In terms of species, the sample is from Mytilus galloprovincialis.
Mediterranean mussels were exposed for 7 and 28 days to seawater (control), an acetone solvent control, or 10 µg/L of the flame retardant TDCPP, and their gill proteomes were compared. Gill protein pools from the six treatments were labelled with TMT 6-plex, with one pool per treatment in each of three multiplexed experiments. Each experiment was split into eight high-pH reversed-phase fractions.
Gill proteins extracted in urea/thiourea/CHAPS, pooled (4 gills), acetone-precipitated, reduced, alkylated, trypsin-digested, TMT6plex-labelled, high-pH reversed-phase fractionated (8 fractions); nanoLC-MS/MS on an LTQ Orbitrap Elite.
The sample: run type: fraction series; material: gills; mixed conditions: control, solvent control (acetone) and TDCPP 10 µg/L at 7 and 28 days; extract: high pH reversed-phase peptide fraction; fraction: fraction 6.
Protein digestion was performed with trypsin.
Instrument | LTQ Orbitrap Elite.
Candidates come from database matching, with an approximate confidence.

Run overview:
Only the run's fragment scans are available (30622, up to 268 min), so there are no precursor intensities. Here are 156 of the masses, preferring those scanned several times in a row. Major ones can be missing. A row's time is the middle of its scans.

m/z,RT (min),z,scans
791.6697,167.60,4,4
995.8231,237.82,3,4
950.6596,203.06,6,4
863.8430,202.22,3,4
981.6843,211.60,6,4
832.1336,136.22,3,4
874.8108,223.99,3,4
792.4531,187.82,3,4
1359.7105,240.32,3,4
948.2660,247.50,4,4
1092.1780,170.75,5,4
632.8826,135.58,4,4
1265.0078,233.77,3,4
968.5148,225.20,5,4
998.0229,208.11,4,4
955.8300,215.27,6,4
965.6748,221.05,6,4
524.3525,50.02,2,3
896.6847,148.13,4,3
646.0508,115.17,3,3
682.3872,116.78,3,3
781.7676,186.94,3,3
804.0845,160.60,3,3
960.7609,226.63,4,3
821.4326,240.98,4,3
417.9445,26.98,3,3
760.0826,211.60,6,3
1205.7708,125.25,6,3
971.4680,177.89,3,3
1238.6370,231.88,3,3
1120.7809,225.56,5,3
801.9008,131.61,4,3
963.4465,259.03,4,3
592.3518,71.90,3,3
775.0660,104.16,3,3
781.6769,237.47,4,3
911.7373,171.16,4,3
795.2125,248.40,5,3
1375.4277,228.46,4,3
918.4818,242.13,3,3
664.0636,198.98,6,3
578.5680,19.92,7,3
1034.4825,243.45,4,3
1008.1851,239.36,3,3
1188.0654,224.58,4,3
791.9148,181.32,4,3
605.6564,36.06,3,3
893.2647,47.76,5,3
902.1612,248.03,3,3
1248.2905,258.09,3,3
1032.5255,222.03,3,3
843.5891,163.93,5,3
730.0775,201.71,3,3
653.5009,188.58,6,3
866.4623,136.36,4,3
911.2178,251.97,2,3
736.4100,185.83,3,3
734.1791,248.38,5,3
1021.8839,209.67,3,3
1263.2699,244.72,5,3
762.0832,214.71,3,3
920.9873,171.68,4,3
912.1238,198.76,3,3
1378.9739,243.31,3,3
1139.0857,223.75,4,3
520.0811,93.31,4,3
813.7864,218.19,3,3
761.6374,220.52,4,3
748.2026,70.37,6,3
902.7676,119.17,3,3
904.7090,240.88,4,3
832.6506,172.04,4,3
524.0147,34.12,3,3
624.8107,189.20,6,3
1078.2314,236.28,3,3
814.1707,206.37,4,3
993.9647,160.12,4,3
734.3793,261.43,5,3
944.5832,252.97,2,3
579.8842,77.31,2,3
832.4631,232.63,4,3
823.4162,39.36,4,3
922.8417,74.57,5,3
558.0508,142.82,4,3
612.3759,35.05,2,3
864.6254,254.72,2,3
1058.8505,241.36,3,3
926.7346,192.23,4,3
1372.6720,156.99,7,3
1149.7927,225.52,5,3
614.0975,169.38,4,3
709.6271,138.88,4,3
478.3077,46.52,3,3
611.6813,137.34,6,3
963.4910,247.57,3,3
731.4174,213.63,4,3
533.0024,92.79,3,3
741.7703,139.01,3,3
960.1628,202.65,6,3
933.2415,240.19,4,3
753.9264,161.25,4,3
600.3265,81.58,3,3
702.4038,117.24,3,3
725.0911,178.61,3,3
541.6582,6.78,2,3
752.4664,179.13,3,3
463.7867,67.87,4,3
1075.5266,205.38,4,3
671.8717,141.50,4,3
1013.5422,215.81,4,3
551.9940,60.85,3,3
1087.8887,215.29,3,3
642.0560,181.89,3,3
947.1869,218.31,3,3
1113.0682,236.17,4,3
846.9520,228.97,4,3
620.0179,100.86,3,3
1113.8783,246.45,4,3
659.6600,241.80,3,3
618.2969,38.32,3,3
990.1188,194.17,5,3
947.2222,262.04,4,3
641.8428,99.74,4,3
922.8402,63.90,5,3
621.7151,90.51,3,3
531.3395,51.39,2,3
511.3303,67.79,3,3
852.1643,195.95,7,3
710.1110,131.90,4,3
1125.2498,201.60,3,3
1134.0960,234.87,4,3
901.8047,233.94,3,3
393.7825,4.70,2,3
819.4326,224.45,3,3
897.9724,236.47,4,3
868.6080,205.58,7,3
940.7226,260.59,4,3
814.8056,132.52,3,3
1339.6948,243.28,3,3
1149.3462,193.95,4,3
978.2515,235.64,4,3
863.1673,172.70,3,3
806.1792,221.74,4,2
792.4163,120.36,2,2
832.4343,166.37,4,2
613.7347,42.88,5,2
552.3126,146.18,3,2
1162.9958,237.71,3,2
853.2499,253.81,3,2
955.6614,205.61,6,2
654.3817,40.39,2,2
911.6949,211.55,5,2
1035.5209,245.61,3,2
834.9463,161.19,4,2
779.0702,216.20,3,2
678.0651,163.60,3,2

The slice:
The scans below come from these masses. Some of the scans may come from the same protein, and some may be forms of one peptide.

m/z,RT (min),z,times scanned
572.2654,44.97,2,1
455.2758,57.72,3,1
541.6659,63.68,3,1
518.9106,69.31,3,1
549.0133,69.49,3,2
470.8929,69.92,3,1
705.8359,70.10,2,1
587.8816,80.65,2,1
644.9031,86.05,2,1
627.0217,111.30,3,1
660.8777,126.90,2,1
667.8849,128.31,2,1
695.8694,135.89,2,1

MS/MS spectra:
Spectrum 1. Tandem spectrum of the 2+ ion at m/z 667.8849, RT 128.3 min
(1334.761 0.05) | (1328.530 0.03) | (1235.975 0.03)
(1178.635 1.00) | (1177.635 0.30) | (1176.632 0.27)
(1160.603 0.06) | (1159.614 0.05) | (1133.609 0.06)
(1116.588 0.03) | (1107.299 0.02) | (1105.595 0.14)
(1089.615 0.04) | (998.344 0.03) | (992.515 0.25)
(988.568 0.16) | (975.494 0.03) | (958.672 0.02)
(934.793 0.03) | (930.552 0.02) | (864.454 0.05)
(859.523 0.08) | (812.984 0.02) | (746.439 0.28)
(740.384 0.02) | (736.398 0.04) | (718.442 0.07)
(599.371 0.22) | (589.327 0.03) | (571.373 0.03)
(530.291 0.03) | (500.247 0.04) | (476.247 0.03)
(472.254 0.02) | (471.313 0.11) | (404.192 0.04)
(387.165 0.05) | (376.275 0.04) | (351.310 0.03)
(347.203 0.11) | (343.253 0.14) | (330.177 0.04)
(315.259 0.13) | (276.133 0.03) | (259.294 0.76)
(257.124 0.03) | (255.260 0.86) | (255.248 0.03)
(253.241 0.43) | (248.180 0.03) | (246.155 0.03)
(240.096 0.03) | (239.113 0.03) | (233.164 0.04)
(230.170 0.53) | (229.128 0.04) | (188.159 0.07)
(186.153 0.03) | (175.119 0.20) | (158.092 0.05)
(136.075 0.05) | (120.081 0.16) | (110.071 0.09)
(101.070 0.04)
Assigned peaks: y1 (175.119), y2 (246.155), y3 (347.203), y4 (476.247), y5 (589.327), y6 (736.398), y7 (864.454), y8 (992.515), b1 (343.253), b2 (471.313), b3 (599.371), b4 (746.439), b5 (859.523), b6 (988.568), b7 (1089.615), y1-17 (158.092), y2-17 (229.128), y3-17 (330.177), y8-17 (975.494), a1 (315.259), a3 (571.373), a4 (718.442), parent (1334.761), int QQF (404.192), Imm-Q (101.070), Imm-F (120.081), intact tag (230.170)
Peptide: (tmt)-IQQFIETAR
ID confidence: 99%

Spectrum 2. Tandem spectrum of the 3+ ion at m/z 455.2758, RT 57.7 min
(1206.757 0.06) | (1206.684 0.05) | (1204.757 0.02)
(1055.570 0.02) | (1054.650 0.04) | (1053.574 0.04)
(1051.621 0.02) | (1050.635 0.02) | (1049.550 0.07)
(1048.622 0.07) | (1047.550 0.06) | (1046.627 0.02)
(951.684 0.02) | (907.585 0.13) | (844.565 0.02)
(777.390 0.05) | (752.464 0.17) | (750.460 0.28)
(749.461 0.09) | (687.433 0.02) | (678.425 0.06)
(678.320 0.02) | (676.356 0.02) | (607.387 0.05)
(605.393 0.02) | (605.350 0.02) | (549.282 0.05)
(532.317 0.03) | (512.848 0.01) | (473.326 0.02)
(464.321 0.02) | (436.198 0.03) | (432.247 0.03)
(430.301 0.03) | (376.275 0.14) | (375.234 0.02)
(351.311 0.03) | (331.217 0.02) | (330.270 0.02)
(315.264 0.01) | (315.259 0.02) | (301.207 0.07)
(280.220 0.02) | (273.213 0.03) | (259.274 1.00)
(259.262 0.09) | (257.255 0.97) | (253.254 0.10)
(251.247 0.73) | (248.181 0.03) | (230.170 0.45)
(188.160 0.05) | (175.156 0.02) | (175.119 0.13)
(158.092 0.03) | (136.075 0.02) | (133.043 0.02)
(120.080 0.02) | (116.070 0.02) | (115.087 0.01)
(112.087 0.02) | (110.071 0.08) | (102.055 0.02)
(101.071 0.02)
Assigned peaks: y1 (175.119), y3 (436.198), y4 (549.282), y5 (678.320), y6 (777.390), y1-17 (158.092), Imm-E (102.055), Imm-R-17 (112.087), Imm-C(cam) (133.043), intact tag (230.170)
Peptide: (tmt)-K(tmt)VEIC(cam)TR
ID confidence: 90%

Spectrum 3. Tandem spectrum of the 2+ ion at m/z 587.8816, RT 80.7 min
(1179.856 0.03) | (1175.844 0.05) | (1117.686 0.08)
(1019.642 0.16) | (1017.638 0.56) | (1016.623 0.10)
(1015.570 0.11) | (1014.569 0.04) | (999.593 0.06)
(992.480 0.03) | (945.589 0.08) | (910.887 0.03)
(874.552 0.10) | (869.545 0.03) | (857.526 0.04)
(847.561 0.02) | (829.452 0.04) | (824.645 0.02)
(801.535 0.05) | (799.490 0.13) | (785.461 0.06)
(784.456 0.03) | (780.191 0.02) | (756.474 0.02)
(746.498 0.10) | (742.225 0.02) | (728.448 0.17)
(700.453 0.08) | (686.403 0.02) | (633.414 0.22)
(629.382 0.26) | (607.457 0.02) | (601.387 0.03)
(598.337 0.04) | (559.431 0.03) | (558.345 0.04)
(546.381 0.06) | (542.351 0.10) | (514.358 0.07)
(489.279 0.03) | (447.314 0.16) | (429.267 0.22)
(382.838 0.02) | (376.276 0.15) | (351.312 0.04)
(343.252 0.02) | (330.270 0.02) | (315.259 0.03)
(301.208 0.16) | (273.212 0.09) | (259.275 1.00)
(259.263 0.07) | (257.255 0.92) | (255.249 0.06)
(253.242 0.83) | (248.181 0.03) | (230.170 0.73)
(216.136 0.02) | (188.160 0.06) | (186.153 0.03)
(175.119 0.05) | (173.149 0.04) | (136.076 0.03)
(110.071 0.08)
Assigned peaks: y1 (376.276), y2 (447.314), y3 (546.381), y4 (633.414), y5 (746.498), y6 (874.552), b1 (301.208), b2 (429.267), b3 (542.351), b4 (629.382), b5 (728.448), b6 (799.490), y6-17 (857.526), a1 (273.212), a3 (514.358), a4 (601.387), a5 (700.453), intact tag (230.170)
Peptide: (tmt)-AQLSVAK(tmt)
ID confidence: 99%

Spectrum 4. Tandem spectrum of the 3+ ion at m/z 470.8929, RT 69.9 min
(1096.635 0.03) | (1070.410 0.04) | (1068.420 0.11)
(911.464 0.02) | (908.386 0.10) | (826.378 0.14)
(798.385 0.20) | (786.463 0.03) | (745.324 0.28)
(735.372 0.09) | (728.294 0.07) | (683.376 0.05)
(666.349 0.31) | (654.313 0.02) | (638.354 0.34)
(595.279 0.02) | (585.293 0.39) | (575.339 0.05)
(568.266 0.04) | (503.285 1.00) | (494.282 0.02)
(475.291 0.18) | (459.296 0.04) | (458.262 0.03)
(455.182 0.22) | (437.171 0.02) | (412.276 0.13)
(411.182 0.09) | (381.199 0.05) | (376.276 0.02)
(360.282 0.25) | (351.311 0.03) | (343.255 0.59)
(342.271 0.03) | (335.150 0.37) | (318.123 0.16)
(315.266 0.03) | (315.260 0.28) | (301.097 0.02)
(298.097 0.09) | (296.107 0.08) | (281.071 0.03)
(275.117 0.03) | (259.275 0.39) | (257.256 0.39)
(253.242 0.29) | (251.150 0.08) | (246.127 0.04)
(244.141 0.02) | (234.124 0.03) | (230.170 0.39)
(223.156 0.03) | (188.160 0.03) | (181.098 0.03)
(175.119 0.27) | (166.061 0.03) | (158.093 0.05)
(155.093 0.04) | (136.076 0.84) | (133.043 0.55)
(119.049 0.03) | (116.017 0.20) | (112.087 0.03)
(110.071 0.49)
Assigned peaks: y1 (175.119), y2 (335.150), y4 (585.293), y5 (745.324), y6 (908.386), y7 (1068.420), b1 (343.255), b2 (503.285), b3 (666.349), b4 (826.378), y1-17 (158.093), y2-17 (318.123), y3-17 (455.182), y4-17 (568.266), y5-17 (728.294), a1 (315.260), a2 (475.291), a3 (638.354), a4 (798.385), int LH-28 (223.156), int LH (251.150), int HC(cam) (298.097), int C(cam)LH (411.182), Imm-H (110.071), Imm-R-17 (112.087), Imm-C(cam) (133.043), Imm-Y (136.076), intact tag (230.170)
Peptide: (tmt)-IC(cam)YC(cam)LHC(cam)R
ID confidence: 99%

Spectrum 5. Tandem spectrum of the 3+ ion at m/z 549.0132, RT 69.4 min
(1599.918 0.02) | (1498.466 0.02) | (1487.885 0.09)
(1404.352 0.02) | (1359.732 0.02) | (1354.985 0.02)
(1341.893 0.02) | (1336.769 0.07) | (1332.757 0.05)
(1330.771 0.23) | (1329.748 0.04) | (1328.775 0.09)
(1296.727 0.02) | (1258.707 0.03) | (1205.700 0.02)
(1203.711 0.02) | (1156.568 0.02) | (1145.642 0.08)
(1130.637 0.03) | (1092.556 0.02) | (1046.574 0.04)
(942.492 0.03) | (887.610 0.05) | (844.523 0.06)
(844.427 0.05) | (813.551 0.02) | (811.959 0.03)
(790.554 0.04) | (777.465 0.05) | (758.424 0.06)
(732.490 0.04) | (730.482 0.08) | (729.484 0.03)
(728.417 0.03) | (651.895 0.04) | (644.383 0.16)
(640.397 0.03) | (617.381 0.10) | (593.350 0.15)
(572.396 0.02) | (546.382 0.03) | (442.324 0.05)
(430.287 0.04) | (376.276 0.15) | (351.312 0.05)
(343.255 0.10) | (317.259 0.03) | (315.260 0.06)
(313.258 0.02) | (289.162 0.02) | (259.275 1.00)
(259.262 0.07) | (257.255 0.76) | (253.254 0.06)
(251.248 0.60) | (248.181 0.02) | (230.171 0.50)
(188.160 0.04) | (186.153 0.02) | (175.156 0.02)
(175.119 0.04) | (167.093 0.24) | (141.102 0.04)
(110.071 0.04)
Assigned peaks: y1 (376.276), y3 (790.554), y4 (887.610), y7 (1203.711), y8^2 (651.895), b1 (343.255), b2 (442.324), b4 (644.383), b5 (758.424), y7-18^2 (593.350), a1 (315.260), intact tag (230.171)
Peptide: (tmt)-IVSDNPGK(tmt)K(tmt)
ID confidence: 90%

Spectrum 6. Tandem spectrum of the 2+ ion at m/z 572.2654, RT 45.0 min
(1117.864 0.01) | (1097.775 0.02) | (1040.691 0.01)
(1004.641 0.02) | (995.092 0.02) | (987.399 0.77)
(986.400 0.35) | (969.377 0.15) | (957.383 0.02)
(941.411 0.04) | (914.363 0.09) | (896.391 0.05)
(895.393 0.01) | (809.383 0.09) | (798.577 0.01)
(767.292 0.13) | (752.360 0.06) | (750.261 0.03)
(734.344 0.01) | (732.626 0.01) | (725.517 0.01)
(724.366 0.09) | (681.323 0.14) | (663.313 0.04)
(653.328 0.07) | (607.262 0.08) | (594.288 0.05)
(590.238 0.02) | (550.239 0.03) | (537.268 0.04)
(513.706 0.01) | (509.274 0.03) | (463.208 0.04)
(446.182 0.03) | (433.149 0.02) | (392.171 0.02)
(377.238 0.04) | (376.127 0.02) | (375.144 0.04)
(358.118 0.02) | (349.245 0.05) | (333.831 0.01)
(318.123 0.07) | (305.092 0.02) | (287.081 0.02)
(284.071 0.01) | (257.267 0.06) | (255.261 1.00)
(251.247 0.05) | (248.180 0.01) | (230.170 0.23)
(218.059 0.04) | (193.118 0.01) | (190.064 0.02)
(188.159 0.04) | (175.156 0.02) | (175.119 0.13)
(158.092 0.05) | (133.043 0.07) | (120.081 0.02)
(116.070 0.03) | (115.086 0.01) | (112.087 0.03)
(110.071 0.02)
Assigned peaks: y1 (175.119), y3 (392.171), y4 (463.208), y5 (550.239), y6 (607.262), y7 (767.292), b1 (377.238), b2 (537.268), b3 (594.288), b4 (681.323), b5 (752.360), b6 (809.383), y1-17 (158.092), y2-17 (318.123), y3-17 (375.144), y4-17 (446.182), y6-17 (590.238), y7-17 (750.261), b4-18 (663.313), b5-18 (734.344), a1 (349.245), a2 (509.274), a4 (653.328), a5 (724.366), int C(cam)GS-18 (287.081), int C(cam)GS (305.092), int C(cam)GSA (376.127), Imm-R-17 (112.087), Imm-F (120.081), Imm-C(cam) (133.043), intact tag (230.170)
Peptide: (tmt)-FC(cam)GSAGC(cam)R
ID confidence: 99%

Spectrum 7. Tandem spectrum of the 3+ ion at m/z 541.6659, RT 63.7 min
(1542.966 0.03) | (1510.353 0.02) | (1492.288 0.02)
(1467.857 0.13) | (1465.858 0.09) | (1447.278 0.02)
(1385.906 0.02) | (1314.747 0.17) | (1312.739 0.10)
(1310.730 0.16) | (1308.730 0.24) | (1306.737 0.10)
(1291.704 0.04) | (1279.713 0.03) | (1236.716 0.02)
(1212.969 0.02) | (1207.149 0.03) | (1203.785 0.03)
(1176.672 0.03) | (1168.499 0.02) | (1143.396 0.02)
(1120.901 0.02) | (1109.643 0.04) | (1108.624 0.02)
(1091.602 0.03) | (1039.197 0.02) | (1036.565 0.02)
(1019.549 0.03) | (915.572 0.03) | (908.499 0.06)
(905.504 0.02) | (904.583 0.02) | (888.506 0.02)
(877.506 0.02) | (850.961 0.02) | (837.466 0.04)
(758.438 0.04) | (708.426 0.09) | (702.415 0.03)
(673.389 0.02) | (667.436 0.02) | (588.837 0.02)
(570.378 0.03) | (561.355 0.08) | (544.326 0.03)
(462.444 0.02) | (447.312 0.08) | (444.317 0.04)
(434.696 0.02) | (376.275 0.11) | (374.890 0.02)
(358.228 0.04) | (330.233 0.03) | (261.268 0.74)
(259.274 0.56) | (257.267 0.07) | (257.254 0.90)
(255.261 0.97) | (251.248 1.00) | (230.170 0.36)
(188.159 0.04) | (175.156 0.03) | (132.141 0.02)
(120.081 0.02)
Assigned peaks: y1 (376.275), y2 (447.312), y3 (561.355), y4 (708.426), y5 (837.466), y6 (908.499), b1 (358.228), b4 (915.572), b6 (1176.672), b6^2 (588.837), y3-17 (544.326), a1 (330.233), Imm-F (120.081), intact tag (230.170)
Peptide: (tmt)-QK(tmt)AEFNAK(tmt)
ID confidence: 90%

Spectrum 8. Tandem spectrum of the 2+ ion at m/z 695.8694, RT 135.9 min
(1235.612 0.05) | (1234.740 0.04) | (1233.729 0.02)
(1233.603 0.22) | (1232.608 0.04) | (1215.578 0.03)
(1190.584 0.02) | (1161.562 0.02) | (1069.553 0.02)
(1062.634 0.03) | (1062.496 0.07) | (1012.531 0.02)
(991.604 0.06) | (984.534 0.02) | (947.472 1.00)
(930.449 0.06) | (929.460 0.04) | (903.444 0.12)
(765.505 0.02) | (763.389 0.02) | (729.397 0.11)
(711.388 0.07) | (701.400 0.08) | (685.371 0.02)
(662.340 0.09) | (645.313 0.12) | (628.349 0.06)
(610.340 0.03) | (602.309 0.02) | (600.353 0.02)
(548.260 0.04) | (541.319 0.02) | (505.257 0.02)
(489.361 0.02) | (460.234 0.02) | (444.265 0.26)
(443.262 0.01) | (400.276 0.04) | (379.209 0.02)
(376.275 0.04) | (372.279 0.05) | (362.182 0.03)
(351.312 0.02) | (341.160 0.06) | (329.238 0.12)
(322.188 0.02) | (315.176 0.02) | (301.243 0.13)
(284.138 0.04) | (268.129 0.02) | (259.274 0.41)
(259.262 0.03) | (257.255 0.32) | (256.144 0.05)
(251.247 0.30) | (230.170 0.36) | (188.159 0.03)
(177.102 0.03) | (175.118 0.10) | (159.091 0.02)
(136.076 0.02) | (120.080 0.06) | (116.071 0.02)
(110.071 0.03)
Assigned peaks: y1 (175.118), y2 (322.188), y3 (379.209), y5 (662.340), y6 (763.389), y8 (947.472), y9 (1062.496), b1 (329.238), b2 (444.265), b3 (541.319), b4 (628.349), b5 (729.397), b7 (1012.531), b8 (1069.553), y3-17 (362.182), y4-17 (548.260), y5-17 (645.313), y8-18 (929.460), y8-17 (930.449), b4-18 (610.340), b5-18 (711.388), a1 (301.243), a4 (600.353), a5 (701.400), a7 (984.534), int PW-28 (256.144), int PW (284.138), int PWG (341.160), Imm-F (120.080), Imm-W (159.091), intact tag (230.170)
Peptide: (tmt)-VDPSTPWGFR
ID confidence: 99%

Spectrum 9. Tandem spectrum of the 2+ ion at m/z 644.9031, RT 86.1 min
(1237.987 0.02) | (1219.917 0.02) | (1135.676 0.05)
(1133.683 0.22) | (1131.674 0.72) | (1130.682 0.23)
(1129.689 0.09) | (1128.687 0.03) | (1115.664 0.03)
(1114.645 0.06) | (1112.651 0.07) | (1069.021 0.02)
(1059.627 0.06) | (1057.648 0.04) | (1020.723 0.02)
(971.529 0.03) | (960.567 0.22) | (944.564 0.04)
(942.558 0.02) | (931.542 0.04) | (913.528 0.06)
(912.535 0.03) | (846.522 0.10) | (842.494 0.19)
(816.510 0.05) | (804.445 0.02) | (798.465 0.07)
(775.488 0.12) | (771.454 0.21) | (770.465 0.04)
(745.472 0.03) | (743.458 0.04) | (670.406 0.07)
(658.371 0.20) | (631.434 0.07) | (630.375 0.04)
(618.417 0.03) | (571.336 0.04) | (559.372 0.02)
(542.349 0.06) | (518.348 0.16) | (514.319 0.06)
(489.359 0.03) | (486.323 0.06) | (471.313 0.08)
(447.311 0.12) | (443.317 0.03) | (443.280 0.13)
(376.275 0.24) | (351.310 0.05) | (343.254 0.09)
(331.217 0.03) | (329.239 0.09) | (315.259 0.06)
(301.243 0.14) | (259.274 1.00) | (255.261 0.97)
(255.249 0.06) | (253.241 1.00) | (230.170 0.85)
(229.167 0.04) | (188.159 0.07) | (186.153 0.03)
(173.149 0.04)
Assigned peaks: y1 (376.275), y2 (447.311), y3 (518.348), y4 (631.434), y6 (775.488), y7 (846.522), y8 (960.567), b1 (329.239), b2 (443.280), b3 (514.319), b4 (571.336), b5 (658.371), b6 (771.454), b7 (842.494), b8 (913.528), y8-18 (942.558), a1 (301.243), a3 (486.323), a5 (630.375), a6 (743.458), intact tag (230.170)
Peptide: (tmt)-VNAGSLAAK(tmt)
ID confidence: 99%

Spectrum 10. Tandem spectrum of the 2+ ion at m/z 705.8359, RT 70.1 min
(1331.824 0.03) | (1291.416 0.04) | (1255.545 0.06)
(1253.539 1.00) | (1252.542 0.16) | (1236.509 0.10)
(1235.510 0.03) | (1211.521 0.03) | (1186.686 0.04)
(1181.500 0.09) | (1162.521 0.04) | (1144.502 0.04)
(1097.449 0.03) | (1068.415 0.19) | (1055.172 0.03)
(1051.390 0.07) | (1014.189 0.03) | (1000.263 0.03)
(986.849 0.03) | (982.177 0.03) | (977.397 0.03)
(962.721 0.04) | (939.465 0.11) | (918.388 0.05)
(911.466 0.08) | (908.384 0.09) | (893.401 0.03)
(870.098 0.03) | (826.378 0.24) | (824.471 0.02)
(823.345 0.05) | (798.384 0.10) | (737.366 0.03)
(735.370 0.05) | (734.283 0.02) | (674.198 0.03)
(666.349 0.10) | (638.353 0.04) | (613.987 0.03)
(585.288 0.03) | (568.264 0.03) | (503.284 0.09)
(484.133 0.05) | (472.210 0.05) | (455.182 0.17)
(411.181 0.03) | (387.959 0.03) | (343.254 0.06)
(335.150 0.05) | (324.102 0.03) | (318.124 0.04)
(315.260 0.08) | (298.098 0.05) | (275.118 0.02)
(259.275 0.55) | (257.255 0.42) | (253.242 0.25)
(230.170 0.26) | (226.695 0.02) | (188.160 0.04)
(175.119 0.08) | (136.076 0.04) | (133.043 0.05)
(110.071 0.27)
Same neutral mass as scan 4, in a different charge state and at about the same time. Recurring here: scan 4's b2, b3, b4, y1, y2, y4, y6 and y7.
Assigned peaks: y1 (175.119), y2 (335.150), y3 (472.210), y4 (585.288), y6 (908.384), y7 (1068.415), b1 (343.254), b2 (503.284), b3 (666.349), b4 (826.378), b5 (939.465), y2-17 (318.124), y3-17 (455.182), y4-17 (568.264), y7-17 (1051.390), a1 (315.260), a3 (638.353), a4 (798.384), a5 (911.466), int C(cam)LH (411.181), int C(cam)YC(cam) (484.133), Imm-H (110.071), Imm-C(cam) (133.043), Imm-Y (136.076), intact tag (230.170)
Peptide: (tmt)-IC(cam)YC(cam)LHC(cam)R
ID confidence: 99%

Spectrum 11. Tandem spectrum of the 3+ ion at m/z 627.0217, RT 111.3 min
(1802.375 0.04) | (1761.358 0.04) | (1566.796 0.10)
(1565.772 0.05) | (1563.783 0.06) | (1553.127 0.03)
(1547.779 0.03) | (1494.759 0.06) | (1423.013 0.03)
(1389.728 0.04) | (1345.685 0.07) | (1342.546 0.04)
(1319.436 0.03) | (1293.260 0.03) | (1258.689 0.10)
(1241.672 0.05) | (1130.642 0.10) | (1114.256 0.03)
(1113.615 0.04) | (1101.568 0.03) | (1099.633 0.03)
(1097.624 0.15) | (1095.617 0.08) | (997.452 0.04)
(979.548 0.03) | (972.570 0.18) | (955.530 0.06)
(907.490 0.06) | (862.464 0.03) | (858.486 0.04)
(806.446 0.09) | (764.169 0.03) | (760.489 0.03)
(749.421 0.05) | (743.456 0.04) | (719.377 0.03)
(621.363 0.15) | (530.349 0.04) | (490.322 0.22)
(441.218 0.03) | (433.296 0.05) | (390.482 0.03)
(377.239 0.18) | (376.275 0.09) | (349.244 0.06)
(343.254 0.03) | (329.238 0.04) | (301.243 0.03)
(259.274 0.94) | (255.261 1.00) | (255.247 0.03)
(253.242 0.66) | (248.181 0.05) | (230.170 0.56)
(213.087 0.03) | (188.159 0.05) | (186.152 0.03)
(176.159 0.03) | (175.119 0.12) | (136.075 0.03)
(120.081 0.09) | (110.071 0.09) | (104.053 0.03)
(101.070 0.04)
Assigned peaks: y1 (175.119), y4 (760.489), y6 (972.570), y8 (1130.642), y9 (1258.689), y10 (1389.728), b1 (377.239), b2 (490.322), b3 (621.363), b4 (749.421), b5 (806.446), b6 (907.490), y4-17 (743.456), y5-17 (858.486), y8-17 (1113.615), y9-17 (1241.672), b8-18 (1101.568), a1 (349.244), Imm-Q (101.070), Imm-M (104.053), Imm-F (120.081), intact tag (230.170)
Peptide: (tmt)-FLMQGTPDEVK(tmt)R
ID confidence: 99%

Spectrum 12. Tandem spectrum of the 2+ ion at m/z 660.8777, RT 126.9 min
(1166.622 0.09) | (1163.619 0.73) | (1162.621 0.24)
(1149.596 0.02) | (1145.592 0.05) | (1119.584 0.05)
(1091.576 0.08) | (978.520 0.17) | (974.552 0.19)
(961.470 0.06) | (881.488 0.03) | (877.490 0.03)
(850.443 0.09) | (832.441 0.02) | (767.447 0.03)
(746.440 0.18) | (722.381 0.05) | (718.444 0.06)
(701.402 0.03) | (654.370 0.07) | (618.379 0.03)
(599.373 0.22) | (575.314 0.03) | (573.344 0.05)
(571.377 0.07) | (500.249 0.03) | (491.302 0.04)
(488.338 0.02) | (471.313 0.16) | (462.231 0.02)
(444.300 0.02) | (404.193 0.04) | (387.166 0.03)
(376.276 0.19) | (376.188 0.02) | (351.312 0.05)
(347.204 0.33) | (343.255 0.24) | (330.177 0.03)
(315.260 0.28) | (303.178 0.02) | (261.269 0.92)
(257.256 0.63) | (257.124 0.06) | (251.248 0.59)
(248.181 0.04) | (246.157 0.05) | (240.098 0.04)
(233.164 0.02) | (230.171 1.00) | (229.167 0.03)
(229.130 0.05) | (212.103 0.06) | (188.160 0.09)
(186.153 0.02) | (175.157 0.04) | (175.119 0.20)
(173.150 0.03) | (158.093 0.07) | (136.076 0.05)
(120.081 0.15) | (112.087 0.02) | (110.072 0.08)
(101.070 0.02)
Assigned peaks: y1 (175.119), y2 (246.157), y3 (347.204), y4 (462.231), y5 (575.314), y6 (722.381), y7 (850.443), b1 (343.255), b2 (471.313), b3 (599.373), b4 (746.440), b6 (974.552), y1-17 (158.093), y2-17 (229.130), y3-17 (330.177), y8-17 (961.470), a1 (315.260), a3 (571.377), a4 (718.444), int FID (376.188), int QQF (404.193), Imm-Q (101.070), Imm-R-17 (112.087), Imm-F (120.081), intact tag (230.171)
Peptide: (tmt)-IQQFIDTAR
ID confidence: 99%

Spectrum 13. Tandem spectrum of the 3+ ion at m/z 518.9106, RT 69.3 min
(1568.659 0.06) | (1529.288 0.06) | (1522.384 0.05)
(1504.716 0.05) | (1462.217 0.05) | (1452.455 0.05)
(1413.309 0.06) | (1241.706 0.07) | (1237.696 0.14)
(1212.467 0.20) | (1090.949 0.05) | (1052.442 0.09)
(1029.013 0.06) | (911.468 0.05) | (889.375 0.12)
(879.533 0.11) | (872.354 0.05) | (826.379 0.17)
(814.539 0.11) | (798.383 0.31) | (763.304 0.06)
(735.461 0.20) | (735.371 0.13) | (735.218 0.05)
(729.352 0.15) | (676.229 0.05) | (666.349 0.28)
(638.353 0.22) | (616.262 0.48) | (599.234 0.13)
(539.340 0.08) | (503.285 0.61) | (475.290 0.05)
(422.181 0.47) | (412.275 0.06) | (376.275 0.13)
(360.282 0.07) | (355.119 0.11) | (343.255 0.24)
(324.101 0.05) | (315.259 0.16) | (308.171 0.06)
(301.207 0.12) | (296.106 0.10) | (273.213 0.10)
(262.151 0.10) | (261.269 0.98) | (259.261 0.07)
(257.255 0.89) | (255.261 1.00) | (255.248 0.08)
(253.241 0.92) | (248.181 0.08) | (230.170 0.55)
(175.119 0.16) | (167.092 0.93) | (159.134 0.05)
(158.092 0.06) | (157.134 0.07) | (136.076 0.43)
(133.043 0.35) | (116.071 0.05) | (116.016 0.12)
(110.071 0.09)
Assigned peaks: y1 (175.119), y2 (262.151), y3 (422.181), y4 (616.262), y5 (729.352), y6 (889.375), y7 (1052.442), y8 (1212.467), b1 (343.255), b2 (503.285), b3 (666.349), b4 (826.379), y1-17 (158.092), y4-17 (599.234), y6-17 (872.354), a1 (315.259), a2 (475.290), a3 (638.353), a4 (798.383), Imm-H (110.071), Imm-C(cam) (133.043), Imm-Y (136.076), intact tag (230.170)
Peptide: (tmt)-IC(cam)YC(cam)LH(cam)C(cam)SR
ID confidence: 90%

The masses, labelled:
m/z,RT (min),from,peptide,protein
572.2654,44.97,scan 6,(tmt)-FC(cam)GSAGC(cam)R,a variant or close relative of Myticin C (A7DWX0)
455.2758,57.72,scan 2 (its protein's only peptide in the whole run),(tmt)-K(tmt)VEIC(cam)TR,Methionine synthase (A0A8B6H6W0) (rests on one peptide)
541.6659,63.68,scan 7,(tmt)-QK(tmt)AEFNAK(tmt),Uncharacterized protein (A0A8B6G3W0)
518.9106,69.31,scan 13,(tmt)-IC(cam)YC(cam)LH(cam)C(cam)SR,a variant or close relative of Myticin C (A7DWX0)
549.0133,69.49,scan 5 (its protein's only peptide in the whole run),(tmt)-IVSDNPGK(tmt)K(tmt),Xanthine dehydrogenase/oxidase (A0A8B6E8Z4) (rests on one peptide)
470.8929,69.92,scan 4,(tmt)-IC(cam)YC(cam)LHC(cam)R,Myticin C (A7DWX0)
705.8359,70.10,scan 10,(tmt)-IC(cam)YC(cam)LHC(cam)R,Myticin C (A7DWX0)
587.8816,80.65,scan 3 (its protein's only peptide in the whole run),(tmt)-AQLSVAK(tmt),E3 UFM1-protein ligase 1-like N-terminal domain-containing protein (A0A8B6DA50) (rests on one peptide)
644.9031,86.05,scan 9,(tmt)-VNAGSLAAK(tmt),LIM domain-binding protein 3 (A0A8B6FJF6)
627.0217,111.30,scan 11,(tmt)-FLMQGTPDEVK(tmt)R,a variant or close relative of Uncharacterized protein (A0A8B6G3W0)
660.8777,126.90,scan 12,(tmt)-IQQFIDTAR,Uncharacterized protein (A0A8B6G3W0)
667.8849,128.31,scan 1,(tmt)-IQQFIETAR,a variant or close relative of Uncharacterized protein (A0A8B6G3W0)
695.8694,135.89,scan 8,(tmt)-VDPSTPWGFR,LIM domain-binding protein 3 (A0A8B6FJF6)

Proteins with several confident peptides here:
- Scans 1, 7, 11 and 12: 4 peptides of Uncharacterized protein (MGAL_10B076708, A0A8B6G3W0) or of its close relatives.
- Scans 4, 6, 10 and 13: 3 peptides of Myticin C (mync_MYTGA, A7DWX0) or of its close relatives.
- Scans 8 and 9: 2 peptides of LIM domain-binding protein 3 (MGAL_10B071137, A0A8B6FJF6). These scans cover residues 13-22 and 38-46 of its 172 residues.